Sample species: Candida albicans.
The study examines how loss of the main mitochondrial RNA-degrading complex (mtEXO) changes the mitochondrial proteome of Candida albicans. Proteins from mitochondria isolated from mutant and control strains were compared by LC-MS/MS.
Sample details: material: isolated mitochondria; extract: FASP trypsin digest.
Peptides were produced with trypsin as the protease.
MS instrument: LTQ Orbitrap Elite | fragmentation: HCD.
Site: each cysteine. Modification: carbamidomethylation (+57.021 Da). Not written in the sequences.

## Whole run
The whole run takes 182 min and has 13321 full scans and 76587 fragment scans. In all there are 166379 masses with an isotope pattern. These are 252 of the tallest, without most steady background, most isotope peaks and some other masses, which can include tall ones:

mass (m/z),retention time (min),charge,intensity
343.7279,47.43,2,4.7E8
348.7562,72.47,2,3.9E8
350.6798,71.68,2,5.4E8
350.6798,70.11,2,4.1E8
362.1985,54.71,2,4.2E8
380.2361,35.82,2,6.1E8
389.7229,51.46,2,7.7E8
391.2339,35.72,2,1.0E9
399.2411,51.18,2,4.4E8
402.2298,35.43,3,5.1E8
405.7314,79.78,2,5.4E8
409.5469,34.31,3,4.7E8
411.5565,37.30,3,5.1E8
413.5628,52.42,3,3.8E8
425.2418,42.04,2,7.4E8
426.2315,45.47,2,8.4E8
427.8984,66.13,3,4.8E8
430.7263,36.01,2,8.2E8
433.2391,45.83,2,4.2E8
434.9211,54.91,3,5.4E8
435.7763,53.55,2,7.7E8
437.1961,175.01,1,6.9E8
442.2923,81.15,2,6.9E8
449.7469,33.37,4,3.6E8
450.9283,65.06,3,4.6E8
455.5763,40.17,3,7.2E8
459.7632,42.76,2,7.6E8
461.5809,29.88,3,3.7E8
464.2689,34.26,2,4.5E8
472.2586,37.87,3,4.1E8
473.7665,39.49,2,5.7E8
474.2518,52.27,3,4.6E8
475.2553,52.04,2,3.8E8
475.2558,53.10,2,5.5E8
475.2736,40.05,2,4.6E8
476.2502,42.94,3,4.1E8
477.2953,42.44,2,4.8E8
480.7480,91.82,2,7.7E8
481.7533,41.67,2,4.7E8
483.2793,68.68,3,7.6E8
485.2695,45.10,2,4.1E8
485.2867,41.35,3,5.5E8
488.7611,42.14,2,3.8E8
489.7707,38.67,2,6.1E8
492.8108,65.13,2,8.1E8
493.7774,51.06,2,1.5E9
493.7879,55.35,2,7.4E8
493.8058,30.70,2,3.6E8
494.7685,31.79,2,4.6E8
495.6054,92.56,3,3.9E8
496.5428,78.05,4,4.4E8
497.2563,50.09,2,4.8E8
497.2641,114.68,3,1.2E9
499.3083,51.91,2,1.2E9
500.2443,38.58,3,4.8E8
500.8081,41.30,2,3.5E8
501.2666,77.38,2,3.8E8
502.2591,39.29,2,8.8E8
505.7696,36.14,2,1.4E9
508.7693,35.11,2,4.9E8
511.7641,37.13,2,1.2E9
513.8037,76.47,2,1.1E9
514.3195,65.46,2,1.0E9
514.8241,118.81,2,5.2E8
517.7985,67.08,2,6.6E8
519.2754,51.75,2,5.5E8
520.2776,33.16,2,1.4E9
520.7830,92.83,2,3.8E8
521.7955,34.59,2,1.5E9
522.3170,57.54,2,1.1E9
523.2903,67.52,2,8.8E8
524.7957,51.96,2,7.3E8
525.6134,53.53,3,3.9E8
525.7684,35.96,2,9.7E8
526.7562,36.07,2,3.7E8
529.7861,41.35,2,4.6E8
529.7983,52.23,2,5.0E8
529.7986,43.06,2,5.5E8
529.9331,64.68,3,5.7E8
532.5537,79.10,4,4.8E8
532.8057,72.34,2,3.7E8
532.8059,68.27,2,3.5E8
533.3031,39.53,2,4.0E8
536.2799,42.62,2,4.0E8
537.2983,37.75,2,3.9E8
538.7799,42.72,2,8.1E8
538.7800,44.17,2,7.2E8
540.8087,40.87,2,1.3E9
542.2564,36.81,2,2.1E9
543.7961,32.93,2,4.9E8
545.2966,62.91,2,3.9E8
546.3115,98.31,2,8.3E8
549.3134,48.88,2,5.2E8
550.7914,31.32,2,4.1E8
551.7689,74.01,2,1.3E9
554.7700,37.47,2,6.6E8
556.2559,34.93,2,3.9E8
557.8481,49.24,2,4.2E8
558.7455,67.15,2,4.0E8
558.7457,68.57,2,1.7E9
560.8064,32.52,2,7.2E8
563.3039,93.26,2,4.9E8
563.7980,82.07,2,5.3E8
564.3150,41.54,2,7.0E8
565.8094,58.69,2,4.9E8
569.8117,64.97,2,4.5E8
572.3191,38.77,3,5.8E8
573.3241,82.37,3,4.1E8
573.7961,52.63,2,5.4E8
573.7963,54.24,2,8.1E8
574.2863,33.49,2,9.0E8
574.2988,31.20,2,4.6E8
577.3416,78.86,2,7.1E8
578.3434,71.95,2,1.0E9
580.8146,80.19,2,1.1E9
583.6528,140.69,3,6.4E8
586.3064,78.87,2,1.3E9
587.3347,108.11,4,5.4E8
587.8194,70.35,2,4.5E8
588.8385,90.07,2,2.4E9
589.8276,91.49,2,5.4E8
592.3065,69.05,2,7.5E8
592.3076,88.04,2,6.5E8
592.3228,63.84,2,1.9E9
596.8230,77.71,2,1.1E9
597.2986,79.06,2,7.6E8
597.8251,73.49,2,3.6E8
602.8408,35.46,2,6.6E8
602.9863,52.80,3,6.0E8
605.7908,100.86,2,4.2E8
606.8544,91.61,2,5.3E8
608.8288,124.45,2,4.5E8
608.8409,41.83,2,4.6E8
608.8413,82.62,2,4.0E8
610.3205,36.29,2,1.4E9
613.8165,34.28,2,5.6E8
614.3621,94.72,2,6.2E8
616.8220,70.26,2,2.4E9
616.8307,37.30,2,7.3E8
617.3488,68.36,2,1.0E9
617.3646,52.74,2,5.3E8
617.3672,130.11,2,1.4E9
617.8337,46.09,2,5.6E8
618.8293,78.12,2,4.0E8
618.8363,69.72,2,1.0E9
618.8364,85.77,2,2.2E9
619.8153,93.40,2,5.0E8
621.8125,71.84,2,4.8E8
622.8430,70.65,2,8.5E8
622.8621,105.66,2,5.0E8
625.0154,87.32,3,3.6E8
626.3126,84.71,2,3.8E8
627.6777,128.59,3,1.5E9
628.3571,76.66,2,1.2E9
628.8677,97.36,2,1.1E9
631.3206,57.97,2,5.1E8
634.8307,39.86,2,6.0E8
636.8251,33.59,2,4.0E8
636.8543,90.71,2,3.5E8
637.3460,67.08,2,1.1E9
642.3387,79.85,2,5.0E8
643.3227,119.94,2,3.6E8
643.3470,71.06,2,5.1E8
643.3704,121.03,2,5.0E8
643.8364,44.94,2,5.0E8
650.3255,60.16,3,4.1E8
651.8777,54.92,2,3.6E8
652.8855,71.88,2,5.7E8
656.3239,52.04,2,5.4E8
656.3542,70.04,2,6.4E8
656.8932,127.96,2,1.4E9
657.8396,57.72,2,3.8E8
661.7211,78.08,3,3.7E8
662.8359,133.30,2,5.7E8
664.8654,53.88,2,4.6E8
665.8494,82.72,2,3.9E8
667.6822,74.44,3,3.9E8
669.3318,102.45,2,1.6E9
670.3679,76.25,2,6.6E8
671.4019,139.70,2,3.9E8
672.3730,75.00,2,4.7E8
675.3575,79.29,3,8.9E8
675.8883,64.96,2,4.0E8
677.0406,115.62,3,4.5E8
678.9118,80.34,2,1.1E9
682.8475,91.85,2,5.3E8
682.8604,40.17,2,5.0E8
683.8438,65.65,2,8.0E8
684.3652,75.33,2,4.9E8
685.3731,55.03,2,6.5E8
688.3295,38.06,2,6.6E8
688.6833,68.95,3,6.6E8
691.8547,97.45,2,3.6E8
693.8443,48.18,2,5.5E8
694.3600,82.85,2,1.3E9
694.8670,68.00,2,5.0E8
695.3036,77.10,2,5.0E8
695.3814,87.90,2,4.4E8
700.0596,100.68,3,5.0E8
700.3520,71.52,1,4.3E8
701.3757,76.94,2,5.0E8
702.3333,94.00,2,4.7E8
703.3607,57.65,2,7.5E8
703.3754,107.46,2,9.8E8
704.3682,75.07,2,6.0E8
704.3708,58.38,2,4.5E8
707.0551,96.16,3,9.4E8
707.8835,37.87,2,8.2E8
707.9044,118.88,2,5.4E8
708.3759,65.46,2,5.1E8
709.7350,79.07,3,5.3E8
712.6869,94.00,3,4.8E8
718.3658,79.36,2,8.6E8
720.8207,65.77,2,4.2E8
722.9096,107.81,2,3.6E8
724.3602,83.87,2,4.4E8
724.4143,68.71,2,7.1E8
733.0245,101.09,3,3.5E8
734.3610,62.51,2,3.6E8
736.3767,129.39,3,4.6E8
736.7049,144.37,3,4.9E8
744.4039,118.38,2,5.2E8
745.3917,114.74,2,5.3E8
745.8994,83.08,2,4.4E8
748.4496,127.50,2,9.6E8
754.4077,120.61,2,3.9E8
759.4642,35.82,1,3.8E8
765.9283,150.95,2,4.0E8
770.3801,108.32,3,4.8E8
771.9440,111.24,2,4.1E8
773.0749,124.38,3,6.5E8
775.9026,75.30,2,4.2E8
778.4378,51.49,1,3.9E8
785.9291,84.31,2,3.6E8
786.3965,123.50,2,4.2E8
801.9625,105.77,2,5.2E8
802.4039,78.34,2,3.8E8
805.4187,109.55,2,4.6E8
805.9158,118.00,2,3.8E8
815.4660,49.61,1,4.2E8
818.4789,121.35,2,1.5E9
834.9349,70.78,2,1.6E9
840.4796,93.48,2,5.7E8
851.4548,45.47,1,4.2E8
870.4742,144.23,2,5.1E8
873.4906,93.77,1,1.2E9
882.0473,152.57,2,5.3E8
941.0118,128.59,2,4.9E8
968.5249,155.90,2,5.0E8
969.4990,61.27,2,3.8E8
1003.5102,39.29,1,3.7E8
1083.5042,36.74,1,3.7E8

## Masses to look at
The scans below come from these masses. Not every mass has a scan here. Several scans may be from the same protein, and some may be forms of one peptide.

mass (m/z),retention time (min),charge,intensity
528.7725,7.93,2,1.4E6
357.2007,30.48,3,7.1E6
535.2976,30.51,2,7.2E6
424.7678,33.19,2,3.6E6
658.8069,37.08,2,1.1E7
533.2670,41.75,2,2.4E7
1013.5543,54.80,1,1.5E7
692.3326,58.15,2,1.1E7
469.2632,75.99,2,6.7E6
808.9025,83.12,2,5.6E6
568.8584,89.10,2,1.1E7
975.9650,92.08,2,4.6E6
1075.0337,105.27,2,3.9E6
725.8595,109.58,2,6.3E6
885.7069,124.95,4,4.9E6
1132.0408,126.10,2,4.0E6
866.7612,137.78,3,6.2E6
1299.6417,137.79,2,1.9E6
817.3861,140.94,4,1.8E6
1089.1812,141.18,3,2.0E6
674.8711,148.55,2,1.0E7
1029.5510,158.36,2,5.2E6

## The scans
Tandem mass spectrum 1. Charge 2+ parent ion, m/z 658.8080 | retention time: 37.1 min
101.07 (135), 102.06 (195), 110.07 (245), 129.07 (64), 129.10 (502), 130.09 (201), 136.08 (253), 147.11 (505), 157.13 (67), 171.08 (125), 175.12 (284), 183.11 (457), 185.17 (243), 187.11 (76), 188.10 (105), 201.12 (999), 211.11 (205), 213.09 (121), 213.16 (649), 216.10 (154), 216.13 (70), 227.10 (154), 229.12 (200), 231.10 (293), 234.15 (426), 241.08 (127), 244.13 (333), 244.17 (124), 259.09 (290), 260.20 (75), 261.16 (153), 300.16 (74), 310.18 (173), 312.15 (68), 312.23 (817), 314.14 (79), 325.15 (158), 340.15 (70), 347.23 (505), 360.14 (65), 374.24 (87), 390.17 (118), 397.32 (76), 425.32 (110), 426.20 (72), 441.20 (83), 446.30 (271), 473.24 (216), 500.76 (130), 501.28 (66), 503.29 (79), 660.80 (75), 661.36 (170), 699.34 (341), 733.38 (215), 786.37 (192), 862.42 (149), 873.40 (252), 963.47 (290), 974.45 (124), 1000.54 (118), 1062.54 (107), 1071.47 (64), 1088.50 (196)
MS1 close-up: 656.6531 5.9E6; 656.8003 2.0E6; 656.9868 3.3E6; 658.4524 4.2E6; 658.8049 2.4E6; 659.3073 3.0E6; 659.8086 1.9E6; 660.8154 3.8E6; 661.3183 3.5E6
Peak assignments: a2+ 201.12, y1+ 147.11, y1-H2O+ 129.10, y5+ 699.34, Imm-Y 136.08, y7+ 873.40, y3+ 473.24, b2-H2O+ 211.11, y1-NH3+ 130.09, b2+ 229.12, y9+ 1088.50, a1+ 102.06, y6+ 786.37, y2+ 310.18, b3-H2O+ 325.15, y8+ 974.45, internal PEY 390.17, internal SPE 314.14, b4-H2O+ 426.20, y9-NH3+ 1071.47
Peptide call: EVNTSSPEYYK
Match confidence: very strong

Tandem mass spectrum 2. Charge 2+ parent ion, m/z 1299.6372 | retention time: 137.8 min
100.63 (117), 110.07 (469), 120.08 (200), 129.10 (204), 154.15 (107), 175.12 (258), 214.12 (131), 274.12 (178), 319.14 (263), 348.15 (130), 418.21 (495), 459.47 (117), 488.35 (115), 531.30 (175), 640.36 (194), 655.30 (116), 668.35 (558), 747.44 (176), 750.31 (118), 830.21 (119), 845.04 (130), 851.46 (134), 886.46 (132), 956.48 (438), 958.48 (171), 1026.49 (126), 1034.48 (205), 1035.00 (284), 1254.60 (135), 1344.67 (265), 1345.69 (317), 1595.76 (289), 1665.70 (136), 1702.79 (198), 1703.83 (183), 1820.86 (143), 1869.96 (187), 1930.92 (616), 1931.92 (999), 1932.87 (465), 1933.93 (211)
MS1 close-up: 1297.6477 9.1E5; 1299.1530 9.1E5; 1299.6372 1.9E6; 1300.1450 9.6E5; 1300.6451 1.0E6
Peak assignments: y18+ M+1 1931.92, y18+ 1930.92, b6+ 668.35, b4+ 418.21, Imm-H 110.07, y9+ 956.48, y13+ 1344.67, b3+ 319.14, y1+ 175.12, y19++ 1034.48, Imm-F 120.08, y16+ 1702.79, a6+ 640.36, b5+ 531.30, b11+ 1254.60, internal NV 214.12
Peptide call: GFNVIHPMGWDAFGLPAENAAVER
Match confidence: strong

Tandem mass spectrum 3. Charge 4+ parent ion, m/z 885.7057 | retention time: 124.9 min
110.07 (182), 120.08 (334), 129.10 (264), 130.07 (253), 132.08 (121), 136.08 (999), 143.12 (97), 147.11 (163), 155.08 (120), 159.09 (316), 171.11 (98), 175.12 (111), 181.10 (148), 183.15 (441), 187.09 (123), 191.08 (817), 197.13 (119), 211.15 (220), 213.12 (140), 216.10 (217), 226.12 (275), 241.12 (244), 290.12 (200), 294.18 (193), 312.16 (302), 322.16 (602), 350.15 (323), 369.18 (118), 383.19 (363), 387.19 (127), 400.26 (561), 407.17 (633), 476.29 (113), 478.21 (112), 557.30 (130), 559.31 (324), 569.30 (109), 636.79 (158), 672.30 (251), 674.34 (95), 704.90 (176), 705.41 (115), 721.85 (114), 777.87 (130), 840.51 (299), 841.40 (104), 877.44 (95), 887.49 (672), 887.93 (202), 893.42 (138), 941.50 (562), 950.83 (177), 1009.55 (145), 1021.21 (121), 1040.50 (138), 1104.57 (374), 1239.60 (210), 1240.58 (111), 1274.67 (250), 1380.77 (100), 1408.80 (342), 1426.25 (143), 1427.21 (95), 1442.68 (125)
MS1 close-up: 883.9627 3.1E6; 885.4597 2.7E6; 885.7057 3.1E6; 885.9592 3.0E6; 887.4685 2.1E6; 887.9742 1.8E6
Peak assignments: Imm-Y 136.08, b3+ 407.17, a2+ 322.16, y4+ 400.26, internal AVPD 383.19, y13+ 1408.80, b2+ 350.15, Imm-W 159.09, internal VPD 312.16, y8+ 840.51, internal GAP 226.12, y1-H2O+ 129.10, Imm-H 110.07, y26+++ 950.83, y13++ 704.90, y1+ 147.11, b4+ 478.21, internal PDKDL 569.30
Peptide call: YWGAPIPIVHCHDCGPVAVPDKDLPVMLPGVK with an M+2 precursor
Match confidence: strong

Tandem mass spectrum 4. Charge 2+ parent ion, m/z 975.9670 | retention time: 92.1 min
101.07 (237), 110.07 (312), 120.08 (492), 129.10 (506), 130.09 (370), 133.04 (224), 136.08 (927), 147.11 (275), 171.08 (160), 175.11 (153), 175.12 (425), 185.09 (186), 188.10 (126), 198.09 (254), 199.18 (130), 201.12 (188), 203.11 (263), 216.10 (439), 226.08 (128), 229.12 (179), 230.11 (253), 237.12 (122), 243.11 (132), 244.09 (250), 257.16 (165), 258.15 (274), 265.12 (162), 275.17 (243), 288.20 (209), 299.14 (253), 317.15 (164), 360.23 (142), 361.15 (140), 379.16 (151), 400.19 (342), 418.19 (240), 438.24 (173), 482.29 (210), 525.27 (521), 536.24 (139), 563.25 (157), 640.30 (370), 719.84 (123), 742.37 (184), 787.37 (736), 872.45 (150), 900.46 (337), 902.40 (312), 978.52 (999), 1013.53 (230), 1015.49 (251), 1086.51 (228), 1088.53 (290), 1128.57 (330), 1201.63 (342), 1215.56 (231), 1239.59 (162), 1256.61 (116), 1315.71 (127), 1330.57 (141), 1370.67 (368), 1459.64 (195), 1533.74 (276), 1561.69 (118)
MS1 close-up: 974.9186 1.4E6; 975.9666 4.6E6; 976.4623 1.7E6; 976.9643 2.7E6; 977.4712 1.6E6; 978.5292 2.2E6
Peak assignments: Imm-Y 136.08, y6+ 787.37, y4+ 525.27, y1-H2O+ 129.10, Imm-F 120.08, internal TN 216.10, y1-NH3+ 130.09, y5+ 640.30, y11+ 1370.67, b4-H2O+ 400.19, y7+ 900.46, y9+ 1128.57, y12+ 1533.74, y1+ 147.11, y2-NH3+ 258.15, b2+ 203.11, internal TN-H2O 198.09, b3-H2O+ 299.14, internal QD 244.09, y2+ 275.17, b4+ 418.19, Imm-Q 101.07, y8+ 1013.53, internal DL-CO 201.12, b2-H2O+ 185.09, internal DL 229.12, y3+ 438.24, y2-H2O+ 257.16, b3+ 317.15, internal TY 265.12, y10-NH3+ 1239.59, b5-H2O+ 563.25, a2+ 175.11, internal NTY 379.16, internal NTY-H2O 361.15, internal NQ 243.11, internal TN-CO 188.10, internal TY-CO 237.12, y10+ 1256.61
Peptide call: TTNTYNQDLIFDSYQK
Match confidence: very strong

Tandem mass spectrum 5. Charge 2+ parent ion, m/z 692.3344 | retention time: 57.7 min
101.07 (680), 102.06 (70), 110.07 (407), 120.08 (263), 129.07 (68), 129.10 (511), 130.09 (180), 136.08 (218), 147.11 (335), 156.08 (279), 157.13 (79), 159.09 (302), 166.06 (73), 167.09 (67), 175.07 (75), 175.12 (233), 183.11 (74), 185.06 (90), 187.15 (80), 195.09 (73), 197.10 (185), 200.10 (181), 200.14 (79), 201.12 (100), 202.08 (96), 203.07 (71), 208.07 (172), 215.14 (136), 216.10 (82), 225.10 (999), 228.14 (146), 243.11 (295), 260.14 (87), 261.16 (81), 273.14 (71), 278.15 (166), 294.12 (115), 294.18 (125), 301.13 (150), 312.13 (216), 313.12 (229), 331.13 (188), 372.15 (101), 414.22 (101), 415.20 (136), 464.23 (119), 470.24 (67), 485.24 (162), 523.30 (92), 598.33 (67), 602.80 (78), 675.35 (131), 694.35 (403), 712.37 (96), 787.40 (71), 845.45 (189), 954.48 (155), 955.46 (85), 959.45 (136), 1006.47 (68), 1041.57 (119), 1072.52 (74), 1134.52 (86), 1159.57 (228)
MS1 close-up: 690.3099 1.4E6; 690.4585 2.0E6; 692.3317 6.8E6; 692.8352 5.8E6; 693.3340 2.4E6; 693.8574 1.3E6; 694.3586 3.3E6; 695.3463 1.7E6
Peak assignments: b2+ 225.10, Imm-Q 101.07, y1-H2O+ 129.10, Imm-H 110.07, y1+ 147.11, Imm-F 120.08, y10+ 1159.57, Imm-Y 136.08, b3+ 312.13, a2+ 197.10, y1-NH3+ 130.09, y8+ 959.45, y2+ 294.18, b3-H2O+ 294.12, y9+ 1072.52, y6+ 787.40
Peptide call: SHSLGDYTTQFK
Match confidence: very strong

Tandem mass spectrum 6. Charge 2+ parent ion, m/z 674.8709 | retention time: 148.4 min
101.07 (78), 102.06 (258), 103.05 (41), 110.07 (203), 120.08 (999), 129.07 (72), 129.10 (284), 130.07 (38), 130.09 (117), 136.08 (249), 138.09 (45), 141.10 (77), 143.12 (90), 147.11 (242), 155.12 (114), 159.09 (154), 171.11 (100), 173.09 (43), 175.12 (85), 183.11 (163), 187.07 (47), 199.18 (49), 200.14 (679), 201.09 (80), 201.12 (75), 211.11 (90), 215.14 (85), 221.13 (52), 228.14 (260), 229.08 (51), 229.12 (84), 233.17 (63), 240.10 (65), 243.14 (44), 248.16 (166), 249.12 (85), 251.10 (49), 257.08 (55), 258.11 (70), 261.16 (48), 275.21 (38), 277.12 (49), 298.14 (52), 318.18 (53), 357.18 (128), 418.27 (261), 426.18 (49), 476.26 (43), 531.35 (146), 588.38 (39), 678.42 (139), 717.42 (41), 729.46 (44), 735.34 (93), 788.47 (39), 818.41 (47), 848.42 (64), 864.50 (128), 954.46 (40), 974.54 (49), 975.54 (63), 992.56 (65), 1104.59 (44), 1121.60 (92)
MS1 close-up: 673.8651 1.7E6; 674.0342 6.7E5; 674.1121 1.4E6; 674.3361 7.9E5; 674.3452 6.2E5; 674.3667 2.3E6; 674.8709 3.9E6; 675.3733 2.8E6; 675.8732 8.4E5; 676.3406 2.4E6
Peak assignments: Imm-F 120.08, a2+ 200.14, y1-H2O+ 129.10, y4+ 418.27, b2+ 228.14, Imm-E 102.06, y1+ 147.11, y2+ 248.16, Imm-W 159.09, y5+ 531.35, y6+ 678.42, b3+ 357.18, y7+ 864.50, y1-NH3+ 130.09, internal IG 171.11, y9+ 1121.60, internal IG-CO 143.12, b2-NH3+ 211.11, internal IT 215.14, Imm-Q 101.07, internal EQ 258.11, y8+ 992.56, internal EQ-H2O 240.10, internal FI-CO 233.17, y8-NH3+ 975.54, internal FIG 318.18, internal FI 261.16, internal LE 243.14, y9-NH3+ 1104.59
Peptide call: NLEQWFIGITK
Match confidence: very strong

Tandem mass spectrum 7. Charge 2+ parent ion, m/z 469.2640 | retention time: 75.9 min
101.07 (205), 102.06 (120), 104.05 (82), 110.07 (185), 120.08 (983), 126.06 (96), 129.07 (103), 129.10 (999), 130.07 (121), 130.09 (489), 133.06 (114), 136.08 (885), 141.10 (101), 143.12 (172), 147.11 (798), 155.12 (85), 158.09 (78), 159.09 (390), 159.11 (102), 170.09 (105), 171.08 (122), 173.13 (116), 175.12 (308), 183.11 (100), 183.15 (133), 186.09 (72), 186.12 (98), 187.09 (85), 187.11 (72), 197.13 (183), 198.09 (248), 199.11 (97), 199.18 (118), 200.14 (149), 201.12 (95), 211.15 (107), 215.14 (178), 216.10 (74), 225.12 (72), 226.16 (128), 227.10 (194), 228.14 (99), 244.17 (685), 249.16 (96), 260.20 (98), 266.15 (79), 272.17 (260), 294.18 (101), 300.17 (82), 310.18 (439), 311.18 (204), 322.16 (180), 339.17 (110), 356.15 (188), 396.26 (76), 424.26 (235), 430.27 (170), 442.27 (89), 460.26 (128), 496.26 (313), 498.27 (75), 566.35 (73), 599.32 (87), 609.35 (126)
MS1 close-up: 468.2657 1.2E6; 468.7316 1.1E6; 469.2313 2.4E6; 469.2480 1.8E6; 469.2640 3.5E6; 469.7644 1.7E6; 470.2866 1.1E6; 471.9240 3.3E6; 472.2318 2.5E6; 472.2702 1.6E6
Peak assignments: y1-H2O+ 129.10, Imm-Y 136.08, y1+ 147.11, y1-NH3+ 130.09, y2+ 310.18, Imm-W 159.09, y3+ 496.26, b2-H2O+ 198.09, b4-H2O+ 424.26, a1+ 101.07, b3-H2O+ 311.18, parent-H2O++ 460.26, y4+ 609.35, b4+ 442.27, b2+ 216.10
Peptide call: QSLIWYK
Match confidence: very strong

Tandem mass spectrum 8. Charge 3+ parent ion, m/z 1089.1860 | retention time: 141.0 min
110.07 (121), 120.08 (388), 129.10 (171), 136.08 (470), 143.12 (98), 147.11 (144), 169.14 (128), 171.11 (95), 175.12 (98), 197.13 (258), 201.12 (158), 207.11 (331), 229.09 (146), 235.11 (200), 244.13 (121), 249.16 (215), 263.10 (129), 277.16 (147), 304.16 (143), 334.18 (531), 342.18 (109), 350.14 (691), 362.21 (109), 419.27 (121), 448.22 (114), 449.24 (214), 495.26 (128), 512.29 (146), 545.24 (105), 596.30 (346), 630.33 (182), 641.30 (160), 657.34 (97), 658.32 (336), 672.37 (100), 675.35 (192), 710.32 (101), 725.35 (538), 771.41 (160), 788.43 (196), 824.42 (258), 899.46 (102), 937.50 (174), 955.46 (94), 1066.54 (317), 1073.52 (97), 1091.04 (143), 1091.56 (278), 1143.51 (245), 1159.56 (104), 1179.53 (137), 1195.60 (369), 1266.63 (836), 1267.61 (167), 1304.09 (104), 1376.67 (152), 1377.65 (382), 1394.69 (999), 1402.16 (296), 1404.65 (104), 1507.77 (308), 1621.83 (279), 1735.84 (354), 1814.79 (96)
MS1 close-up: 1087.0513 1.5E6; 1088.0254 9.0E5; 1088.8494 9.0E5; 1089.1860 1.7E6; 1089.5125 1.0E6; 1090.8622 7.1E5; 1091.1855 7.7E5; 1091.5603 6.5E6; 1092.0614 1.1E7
Peak assignments: b3+ 350.14, Imm-Y 136.08, Imm-F 120.08, a2+ 207.11, b14+ 1507.77, b15+ 1621.83, y21++ 1143.51, b2+ 235.11, y2+ 304.16, Imm-H 110.07, internal LGNY 448.22, y6+ 710.32, y1+ 175.12
Peptide call: SFDIPVFTAPYVLGNYGHGAVMGCPGHDER with an M+2 precursor
Match confidence: weak

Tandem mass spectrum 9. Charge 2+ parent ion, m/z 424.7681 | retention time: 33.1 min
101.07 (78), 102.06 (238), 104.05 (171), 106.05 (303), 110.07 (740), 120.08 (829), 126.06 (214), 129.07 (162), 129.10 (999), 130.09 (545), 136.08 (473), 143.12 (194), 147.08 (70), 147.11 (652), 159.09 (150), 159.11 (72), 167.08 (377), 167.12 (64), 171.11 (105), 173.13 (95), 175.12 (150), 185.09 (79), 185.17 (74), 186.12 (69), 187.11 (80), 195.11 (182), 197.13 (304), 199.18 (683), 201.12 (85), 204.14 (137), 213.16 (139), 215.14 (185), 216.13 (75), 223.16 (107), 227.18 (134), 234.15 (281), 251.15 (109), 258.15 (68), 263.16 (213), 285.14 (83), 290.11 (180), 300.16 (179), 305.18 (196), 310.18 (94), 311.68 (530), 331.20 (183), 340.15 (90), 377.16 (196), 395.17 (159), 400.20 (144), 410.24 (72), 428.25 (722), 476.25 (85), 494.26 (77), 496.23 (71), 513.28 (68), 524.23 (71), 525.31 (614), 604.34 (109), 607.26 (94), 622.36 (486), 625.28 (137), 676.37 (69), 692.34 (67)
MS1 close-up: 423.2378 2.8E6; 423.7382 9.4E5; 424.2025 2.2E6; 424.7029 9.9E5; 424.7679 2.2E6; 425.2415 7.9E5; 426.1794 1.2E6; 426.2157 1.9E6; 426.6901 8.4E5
Peak assignments: y1-H2O+ 129.10, y4+ 428.25, a2+ 199.18, y1+ 147.11, y5+ 525.31, y1-NH3+ 130.09, y6++ 311.68, y6+ 622.36, y2+ 234.15, y5++ 263.16, y3+ 331.20, b2+ 227.18, internal PPPPS 476.25, y2-H2O+ 216.13, y4-H2O+ 410.24
Peptide call: IIPPPPSK
Match confidence: very strong

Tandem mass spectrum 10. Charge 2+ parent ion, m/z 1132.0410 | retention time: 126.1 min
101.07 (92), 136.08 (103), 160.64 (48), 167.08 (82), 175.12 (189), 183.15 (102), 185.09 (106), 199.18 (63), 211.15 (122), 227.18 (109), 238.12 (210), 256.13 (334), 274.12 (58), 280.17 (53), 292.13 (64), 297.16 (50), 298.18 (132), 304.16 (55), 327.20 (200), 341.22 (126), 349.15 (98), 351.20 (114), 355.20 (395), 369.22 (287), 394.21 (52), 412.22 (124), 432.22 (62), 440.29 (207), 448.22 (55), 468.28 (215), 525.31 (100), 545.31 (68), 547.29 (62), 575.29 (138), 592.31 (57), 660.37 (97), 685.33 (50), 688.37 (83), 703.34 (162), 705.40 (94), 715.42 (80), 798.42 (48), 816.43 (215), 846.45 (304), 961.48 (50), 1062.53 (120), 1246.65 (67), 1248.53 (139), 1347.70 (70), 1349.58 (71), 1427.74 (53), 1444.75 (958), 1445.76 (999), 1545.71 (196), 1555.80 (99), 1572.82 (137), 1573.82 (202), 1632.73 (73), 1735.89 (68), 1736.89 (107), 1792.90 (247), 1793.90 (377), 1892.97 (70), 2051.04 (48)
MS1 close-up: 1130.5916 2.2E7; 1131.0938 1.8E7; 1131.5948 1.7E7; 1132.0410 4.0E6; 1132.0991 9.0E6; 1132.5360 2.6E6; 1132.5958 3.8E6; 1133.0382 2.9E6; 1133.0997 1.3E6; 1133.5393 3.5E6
Peak assignments: y13+ 1545.71, y1+ 175.12, y10+ 1248.53, b2+ 227.18, y14+ 1632.73, y11+ 1349.58, a2+ 199.18, y2+ 304.16
Peptide call: LLICMSPVTPATAEECWER
Match confidence: strong

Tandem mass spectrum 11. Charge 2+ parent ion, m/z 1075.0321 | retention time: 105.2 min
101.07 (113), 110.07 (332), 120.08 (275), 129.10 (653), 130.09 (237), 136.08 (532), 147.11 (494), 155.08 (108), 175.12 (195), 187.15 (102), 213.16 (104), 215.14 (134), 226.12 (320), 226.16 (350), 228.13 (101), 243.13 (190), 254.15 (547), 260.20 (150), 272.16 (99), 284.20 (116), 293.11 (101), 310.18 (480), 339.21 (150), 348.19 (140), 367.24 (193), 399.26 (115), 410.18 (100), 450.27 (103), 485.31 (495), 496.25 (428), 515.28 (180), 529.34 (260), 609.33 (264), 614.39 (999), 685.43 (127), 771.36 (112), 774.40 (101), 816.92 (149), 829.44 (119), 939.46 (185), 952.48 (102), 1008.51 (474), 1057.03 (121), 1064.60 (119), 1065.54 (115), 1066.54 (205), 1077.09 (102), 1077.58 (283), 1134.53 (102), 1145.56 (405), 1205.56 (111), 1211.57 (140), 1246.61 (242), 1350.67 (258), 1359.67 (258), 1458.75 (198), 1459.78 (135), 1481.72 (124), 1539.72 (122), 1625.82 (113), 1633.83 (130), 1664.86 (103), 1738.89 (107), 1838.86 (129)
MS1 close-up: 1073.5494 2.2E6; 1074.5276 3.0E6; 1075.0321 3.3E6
Peak assignments: y1-H2O+ 129.10, b3-H2O+ 254.15, Imm-Y 136.08, y1+ 147.11, y2+ 310.18, y9+ 1008.51, y4+ 496.25, y10+ 1145.56, Imm-H 110.07, y5+ 609.33, y12+ 1359.67, y11+ 1246.61, y1-NH3+ 130.09, y13+ 1458.75, y15++ 816.92, b18+ 1838.86, b15+ 1539.72, parent-H2O++ 1065.54, b8-H2O+ 771.36, b3+ 272.16
Peptide call: GTLEDSSVLTHGLNDIGEYK with an M+1 precursor
Match confidence: very strong

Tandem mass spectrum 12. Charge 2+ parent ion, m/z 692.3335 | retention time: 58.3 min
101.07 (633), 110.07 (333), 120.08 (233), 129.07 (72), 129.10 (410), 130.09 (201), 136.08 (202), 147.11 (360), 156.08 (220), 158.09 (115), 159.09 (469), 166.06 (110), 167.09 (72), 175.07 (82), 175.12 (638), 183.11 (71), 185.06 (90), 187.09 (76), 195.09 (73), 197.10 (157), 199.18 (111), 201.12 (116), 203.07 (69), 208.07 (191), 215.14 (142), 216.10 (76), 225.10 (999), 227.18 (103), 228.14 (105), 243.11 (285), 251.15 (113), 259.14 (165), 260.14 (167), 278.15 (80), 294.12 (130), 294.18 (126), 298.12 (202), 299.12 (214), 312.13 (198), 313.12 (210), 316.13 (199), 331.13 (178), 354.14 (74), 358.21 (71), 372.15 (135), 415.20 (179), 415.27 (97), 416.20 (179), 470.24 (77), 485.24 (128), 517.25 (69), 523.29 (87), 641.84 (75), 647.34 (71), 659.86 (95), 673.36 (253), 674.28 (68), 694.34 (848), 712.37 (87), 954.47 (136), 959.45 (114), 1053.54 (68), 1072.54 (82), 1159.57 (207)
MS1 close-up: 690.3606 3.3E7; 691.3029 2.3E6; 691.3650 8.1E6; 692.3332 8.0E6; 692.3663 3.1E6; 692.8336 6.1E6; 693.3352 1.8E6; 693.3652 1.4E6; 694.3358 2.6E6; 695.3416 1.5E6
Same precursor as scan 5. The peaks in common include scan 5's b2+, b3+, y1+, y2+, y8+, y9+ and y10+.
Peak assignments: b2+ 225.10, Imm-Q 101.07, y1-H2O+ 129.10, y1+ 147.11, Imm-H 110.07, Imm-F 120.08, y10+ 1159.57, Imm-Y 136.08, y1-NH3+ 130.09, b3+ 312.13, a2+ 197.10, b3-H2O+ 294.12, y2+ 294.18, y8+ 959.45, y4+ 523.29, y9+ 1072.54
Peptide call: SHSLGDYTTQFK
Match confidence: very strong

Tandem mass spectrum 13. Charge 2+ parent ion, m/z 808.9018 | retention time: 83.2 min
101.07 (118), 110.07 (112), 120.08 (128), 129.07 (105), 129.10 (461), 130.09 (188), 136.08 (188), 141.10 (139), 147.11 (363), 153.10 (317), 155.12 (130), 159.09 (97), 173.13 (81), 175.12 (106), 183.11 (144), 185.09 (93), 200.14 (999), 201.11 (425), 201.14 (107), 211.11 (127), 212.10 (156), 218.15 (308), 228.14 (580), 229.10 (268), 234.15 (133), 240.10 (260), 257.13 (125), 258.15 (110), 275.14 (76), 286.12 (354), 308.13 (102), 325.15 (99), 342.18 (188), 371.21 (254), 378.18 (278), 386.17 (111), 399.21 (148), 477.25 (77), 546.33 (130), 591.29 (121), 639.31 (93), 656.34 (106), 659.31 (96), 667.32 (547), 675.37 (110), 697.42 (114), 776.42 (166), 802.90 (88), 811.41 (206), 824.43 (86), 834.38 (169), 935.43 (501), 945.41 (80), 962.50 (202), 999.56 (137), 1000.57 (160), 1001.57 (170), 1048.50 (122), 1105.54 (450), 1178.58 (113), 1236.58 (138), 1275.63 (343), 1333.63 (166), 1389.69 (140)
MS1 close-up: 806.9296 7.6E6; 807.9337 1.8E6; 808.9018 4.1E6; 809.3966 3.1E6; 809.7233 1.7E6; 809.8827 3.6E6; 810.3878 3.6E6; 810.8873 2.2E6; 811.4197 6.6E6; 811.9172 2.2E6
Peak assignments: a2+ 200.14, b2+ 228.14, y1-H2O+ 129.10, y1+ 147.11, y11+ 1275.63, y2+ 218.15, y8+ 962.50, y1-NH3+ 130.09, b3+ 342.18, y7+ 776.42, y12+ 1389.69, y5+ 546.33, b2-NH3+ 211.11, y10+ 1178.58, y6+ 675.37, b3-NH3+ 325.15, Imm-W 159.09
Peptide call: NINPSEWTETNIAK
Match confidence: very strong

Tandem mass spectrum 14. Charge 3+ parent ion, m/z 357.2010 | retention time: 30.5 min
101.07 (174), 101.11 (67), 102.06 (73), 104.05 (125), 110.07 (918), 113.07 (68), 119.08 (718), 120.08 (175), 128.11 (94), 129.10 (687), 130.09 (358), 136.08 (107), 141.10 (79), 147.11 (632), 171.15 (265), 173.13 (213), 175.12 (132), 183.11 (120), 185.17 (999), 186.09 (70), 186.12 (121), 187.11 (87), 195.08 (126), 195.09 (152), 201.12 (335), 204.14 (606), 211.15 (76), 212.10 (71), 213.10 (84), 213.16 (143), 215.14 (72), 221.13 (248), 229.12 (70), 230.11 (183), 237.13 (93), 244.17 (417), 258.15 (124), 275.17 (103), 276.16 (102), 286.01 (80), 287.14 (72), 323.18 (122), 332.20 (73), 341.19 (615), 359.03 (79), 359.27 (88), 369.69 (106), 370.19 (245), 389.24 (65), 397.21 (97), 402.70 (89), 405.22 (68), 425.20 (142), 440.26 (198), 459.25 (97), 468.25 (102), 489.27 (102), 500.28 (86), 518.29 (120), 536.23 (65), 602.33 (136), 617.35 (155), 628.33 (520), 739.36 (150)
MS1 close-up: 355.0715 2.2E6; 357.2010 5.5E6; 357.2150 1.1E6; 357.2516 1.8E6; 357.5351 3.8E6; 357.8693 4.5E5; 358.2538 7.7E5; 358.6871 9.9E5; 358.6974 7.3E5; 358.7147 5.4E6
Peak assignments: a2+ 185.17, Imm-H 110.07, y1-H2O+ 129.10, y1+ 147.11, y3+ 341.19, y2+ 204.14, y6+ 628.33, y1-NH3+ 130.09, internal VT 201.12, y7-NH3++ 370.19, internal VT-CO 173.13, y4+ 440.26, internal TQ 230.11, Imm-Q 101.07, internal HG 195.09, y7-NH3+ 739.36, b2+ 213.16, internal GMVH 425.20, Imm-M 104.05, y3-H2O+ 323.18, y2-H2O+ 186.12, internal VT-H2O 183.11, internal VH 237.13, y2-NH3+ 187.11, internal TQG 287.14, internal TQ-H2O 212.10, internal QG 186.09, Imm-K 101.11
Peptide call: LVTQGMVHGK
Match confidence: very strong

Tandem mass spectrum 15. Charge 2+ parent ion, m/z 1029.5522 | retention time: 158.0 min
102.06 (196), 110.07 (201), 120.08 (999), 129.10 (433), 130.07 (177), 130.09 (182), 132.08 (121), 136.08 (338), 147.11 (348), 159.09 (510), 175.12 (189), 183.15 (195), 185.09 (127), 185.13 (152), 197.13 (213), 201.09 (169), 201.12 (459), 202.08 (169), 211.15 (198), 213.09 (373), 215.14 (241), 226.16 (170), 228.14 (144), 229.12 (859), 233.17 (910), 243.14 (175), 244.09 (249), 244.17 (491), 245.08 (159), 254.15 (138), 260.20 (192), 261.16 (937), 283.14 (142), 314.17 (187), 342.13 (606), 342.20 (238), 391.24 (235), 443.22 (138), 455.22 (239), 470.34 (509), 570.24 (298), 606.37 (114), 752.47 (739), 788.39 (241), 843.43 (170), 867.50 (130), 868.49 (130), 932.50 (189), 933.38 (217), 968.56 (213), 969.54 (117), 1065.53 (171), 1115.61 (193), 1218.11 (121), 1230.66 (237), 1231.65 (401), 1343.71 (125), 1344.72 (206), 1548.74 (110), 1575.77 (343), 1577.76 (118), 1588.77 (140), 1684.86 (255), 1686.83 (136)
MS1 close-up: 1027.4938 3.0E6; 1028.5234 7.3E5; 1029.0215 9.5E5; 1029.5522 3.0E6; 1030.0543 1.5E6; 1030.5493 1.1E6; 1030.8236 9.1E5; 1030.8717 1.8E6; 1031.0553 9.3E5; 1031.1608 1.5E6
Peak assignments: Imm-F 120.08, b2+ 261.16, a2+ 233.17, y7+ 752.47, internal PDE 342.13, y4+ 470.34, y1-H2O+ 129.10, y1+ 147.11, internal PDELD 570.24, y15+ 1684.86, internal IPDE 455.22, y11+ 1230.66, y9+ 968.56, Imm-E 102.06, y10+ 1115.61, y2+ 260.20, y1-NH3+ 130.09, internal PAN 283.14, b14+ 1588.77, y8+ M+1 868.49, y8+ 867.50, y12+ 1343.71, internal PANPLI 606.37
Peptide call: FLIPDELDFTDPANPLIK
Match confidence: very strong

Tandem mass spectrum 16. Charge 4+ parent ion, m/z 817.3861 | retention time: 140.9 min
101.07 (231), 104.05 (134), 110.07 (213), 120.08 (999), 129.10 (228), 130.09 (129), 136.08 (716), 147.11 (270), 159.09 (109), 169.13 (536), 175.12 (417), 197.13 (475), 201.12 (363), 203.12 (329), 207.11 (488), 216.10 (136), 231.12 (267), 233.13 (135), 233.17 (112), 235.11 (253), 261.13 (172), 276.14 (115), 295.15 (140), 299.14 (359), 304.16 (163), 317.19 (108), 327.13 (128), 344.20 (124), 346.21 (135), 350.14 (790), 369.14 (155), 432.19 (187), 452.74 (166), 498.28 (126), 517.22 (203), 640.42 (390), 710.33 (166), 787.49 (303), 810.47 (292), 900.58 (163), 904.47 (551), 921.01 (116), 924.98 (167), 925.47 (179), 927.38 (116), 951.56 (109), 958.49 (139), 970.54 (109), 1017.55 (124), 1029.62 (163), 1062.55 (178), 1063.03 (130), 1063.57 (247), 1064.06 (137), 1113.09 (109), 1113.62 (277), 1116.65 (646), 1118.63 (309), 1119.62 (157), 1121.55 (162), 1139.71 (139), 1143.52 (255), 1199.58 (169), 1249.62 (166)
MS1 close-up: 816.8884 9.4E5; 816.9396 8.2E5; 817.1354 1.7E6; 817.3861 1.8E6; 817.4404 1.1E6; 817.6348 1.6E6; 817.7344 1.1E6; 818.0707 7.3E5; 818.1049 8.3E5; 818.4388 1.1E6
Peak assignments: Imm-F 120.08, b3+ 350.14, Imm-Y 136.08, a2+ 207.11, y1+ 175.12, y21++ 1143.52, b2+ 235.11, Imm-H 110.07, y6+ 710.33, y2+ 304.16, Imm-M 104.05, internal PVF 344.20, y8+ 927.38
Peptide call: SFDIPVFTAPYVLGNYGHGAVMGCPGHDER with an M+3 precursor
Match confidence: weak

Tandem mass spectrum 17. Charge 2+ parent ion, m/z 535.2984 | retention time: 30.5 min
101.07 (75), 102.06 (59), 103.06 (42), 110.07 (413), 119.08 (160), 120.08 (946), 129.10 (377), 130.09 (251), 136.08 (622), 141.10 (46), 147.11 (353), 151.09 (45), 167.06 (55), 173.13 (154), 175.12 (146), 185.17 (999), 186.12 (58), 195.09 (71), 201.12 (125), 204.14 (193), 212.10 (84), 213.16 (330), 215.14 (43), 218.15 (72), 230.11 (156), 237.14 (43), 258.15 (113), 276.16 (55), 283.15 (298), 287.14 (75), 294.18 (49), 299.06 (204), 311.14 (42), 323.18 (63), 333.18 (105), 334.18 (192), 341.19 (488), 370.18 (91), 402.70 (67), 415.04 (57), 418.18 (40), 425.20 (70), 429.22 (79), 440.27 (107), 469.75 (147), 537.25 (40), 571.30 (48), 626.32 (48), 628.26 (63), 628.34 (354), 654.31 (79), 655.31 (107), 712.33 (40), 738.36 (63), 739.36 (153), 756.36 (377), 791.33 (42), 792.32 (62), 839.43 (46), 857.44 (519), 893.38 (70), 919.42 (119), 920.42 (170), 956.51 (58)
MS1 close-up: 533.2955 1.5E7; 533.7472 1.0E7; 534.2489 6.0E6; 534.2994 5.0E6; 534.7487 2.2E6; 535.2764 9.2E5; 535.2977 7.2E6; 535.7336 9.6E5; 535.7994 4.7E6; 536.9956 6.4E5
Same neutral mass as scan 14, at another charge and at about the same time. Recurring here: that scan's b2+, y1+, y2+, y3+ and y4+.
Peak assignments: a2+ 185.17, y8+ 857.44, y3+ 341.19, Imm-H 110.07, y1-H2O+ 129.10, y1+ 147.11, b2+ 213.16, y1-NH3+ 130.09, y2+ 204.14, y7-NH3+ 739.36, y9-H2O++ 469.75, y4+ 440.27, y7-NH3++ 370.18, y8++ 429.22, internal TQG 287.14, Imm-Q 101.07, internal GMVH 425.20, y3-H2O+ 323.18, y9+ 956.51, y2-H2O+ 186.12, y5+ 571.30, y8-H2O+ 839.43
Peptide call: LVTQGMVHGK
Match confidence: very strong

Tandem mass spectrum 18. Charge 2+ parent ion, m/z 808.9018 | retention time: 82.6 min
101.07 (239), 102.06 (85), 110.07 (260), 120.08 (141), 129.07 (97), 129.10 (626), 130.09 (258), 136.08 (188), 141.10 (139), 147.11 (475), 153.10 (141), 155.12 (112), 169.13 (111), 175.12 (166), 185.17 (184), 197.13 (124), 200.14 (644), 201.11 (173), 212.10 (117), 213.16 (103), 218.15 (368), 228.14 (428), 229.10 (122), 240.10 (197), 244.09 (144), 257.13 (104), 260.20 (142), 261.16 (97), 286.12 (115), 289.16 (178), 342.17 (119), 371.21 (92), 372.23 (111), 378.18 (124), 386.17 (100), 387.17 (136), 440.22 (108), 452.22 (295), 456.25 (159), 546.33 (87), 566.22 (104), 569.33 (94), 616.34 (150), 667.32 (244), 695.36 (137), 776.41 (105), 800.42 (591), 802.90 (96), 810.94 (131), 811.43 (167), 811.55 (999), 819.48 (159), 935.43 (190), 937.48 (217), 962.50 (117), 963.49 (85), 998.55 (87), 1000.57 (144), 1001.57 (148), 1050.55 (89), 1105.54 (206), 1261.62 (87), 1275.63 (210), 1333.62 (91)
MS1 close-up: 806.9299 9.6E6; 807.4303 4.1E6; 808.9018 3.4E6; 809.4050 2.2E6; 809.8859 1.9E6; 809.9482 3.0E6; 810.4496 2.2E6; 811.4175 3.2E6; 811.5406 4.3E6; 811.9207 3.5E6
Same precursor as scan 13. Shared peaks include that scan's b2+, y1+, y2+, y5+, y7+, y8+ and y11+.
Peak assignments: a2+ 200.14, y1-H2O+ 129.10, y1+ 147.11, b2+ 228.14, y2+ 218.15, y1-NH3+ 130.09, y11+ 1275.63, y8+ 962.50, y7+ 776.41, y5+ 546.33, Imm-E 102.06
Peptide call: NINPSEWTETNIAK
Match confidence: very strong

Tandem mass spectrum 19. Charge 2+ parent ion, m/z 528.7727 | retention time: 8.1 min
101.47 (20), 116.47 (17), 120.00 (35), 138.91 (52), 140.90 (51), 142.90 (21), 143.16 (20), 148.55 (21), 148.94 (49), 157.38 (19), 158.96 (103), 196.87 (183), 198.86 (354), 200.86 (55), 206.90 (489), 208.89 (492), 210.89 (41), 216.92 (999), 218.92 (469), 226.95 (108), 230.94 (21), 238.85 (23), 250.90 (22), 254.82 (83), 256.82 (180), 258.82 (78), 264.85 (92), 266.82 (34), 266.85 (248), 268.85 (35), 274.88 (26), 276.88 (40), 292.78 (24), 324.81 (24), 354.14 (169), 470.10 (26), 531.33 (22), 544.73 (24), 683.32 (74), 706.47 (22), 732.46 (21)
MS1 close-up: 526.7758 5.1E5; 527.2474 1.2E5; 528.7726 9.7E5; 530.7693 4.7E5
Peak assignments: no ion series assigned
Peptide call: not identified

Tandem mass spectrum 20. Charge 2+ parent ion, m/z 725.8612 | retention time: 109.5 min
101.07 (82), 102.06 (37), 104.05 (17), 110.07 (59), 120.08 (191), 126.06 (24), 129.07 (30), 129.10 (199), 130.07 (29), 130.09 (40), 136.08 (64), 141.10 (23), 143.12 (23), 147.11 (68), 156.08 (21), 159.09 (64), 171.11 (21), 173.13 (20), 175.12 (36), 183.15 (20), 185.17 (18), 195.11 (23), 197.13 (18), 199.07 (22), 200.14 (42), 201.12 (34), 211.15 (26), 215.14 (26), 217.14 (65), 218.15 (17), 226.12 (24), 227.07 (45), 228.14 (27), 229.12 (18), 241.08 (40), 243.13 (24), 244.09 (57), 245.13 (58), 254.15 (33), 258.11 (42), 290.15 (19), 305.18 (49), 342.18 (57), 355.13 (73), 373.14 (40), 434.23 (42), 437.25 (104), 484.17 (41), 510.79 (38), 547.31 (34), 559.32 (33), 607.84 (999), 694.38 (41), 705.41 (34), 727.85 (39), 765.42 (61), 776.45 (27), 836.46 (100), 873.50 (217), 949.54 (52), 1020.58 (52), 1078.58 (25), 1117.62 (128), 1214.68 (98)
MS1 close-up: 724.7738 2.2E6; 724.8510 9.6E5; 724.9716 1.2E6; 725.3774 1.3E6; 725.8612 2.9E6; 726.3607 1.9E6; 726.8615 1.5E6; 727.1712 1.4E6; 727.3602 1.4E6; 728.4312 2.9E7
Peak assignments: y1-H2O+ 129.10, Imm-F 120.08, y8+ 836.46, Imm-Q 101.07, b3-H2O+ 355.13, y1+ 147.11, y7+ 765.42, y9+ 949.54, y3+ 305.18, b2-H2O+ 227.07, y2-H2O+ 200.14, y4+ 434.23, b4-H2O+ 484.17, y6+ 694.38, y1-NH3+ 130.09, b3+ 373.14, a1+ 102.06, y5+ 547.31, y2-NH3+ 201.12, y10+ 1078.58, internal AAF 290.15, y2+ 218.15
Peptide call: EDQELAAFIESAK
Match confidence: very strong

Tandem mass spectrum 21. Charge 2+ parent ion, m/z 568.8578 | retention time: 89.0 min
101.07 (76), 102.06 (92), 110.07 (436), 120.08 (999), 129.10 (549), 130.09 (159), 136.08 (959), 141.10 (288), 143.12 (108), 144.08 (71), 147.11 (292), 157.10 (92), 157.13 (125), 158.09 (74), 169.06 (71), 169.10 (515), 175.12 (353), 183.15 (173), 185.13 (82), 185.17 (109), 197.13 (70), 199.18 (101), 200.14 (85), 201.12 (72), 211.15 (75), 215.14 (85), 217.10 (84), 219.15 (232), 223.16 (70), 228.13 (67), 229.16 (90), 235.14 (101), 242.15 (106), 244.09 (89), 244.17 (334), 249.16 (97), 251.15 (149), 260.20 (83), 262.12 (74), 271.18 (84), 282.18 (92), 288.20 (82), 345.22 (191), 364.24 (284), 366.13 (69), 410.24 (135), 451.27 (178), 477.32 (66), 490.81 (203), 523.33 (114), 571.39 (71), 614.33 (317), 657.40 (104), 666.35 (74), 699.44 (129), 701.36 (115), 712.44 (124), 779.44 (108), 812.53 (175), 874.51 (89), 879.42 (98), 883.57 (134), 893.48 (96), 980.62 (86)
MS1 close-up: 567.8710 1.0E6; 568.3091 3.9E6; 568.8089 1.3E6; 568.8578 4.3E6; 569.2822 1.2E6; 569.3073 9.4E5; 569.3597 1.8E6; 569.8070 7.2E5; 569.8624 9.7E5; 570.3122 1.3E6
Peak assignments: a2+ 129.10, y2+ 244.17, y1+ 147.11, y9++ 490.81, y3+ 345.22, y7+ 812.53, y1-NH3+ 130.09, internal PAIQ 410.24, y8+ 883.57, y6+ 699.44, internal PAIQI 523.33, internal PAI 282.18, b2+ 157.10, y9+ 980.62, Imm-Q 101.07, y5+ 571.39
Peptide call: GVPAIQIITPK
Match confidence: very strong

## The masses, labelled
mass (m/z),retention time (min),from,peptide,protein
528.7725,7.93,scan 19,unassigned,-
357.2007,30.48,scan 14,LVTQGMVHGK,NAM2
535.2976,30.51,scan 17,LVTQGMVHGK,NAM2
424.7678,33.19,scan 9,IIPPPPSK,Sorting nexin 1 (Q5A1F2)
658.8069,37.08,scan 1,EVNTSSPEYYK,NAM2
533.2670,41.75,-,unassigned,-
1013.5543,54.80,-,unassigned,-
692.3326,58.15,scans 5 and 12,SHSLGDYTTQFK,NAM2
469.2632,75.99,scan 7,QSLIWYK,PRE7
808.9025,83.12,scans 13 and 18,NINPSEWTETNIAK,NAM2
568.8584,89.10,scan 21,GVPAIQIITPK,NAM2
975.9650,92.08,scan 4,TTNTYNQDLIFDSYQK,NAM2
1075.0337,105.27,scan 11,GTLEDSSVLTHGLNDIGEYK with an M+1 precursor,NAM2
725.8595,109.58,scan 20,EDQELAAFIESAK,NAM2
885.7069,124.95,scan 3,YWGAPIPIVHCHDCGPVAVPDKDLPVMLPGVK with an M+2 precursor,NAM2
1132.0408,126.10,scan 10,LLICMSPVTPATAEECWER,NAM2
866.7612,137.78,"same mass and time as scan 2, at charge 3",GFNVIHPMGWDAFGLPAENAAVER,NAM2
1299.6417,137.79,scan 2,GFNVIHPMGWDAFGLPAENAAVER,NAM2
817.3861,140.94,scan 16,SFDIPVFTAPYVLGNYGHGAVMGCPGHDER with an M+3 precursor (uncertain),"NAM2, if the peptide is right"
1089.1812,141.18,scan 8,SFDIPVFTAPYVLGNYGHGAVMGCPGHDER with an M+2 precursor (only a guess),"NAM2, if the peptide is right"
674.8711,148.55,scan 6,NLEQWFIGITK,NAM2
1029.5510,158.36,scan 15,FLIPDELDFTDPANPLIK,NAM2

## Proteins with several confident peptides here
- Scans 1, 2, 3, 4, 5, 6, 10, 11, 12, 13, 14, 15, 17, 18, 20 and 21: 13 peptides of leucine--tRNA ligase (NAM2, A0A1D8PQ56). These scans cover residues 31-68, 85-95, 149-159, 237-249, 321-331, 346-365, 382-393, 404-435, 546-555, 565-582 and 737-771 of its 861 residues. Scans 8 and 16 may belong here too.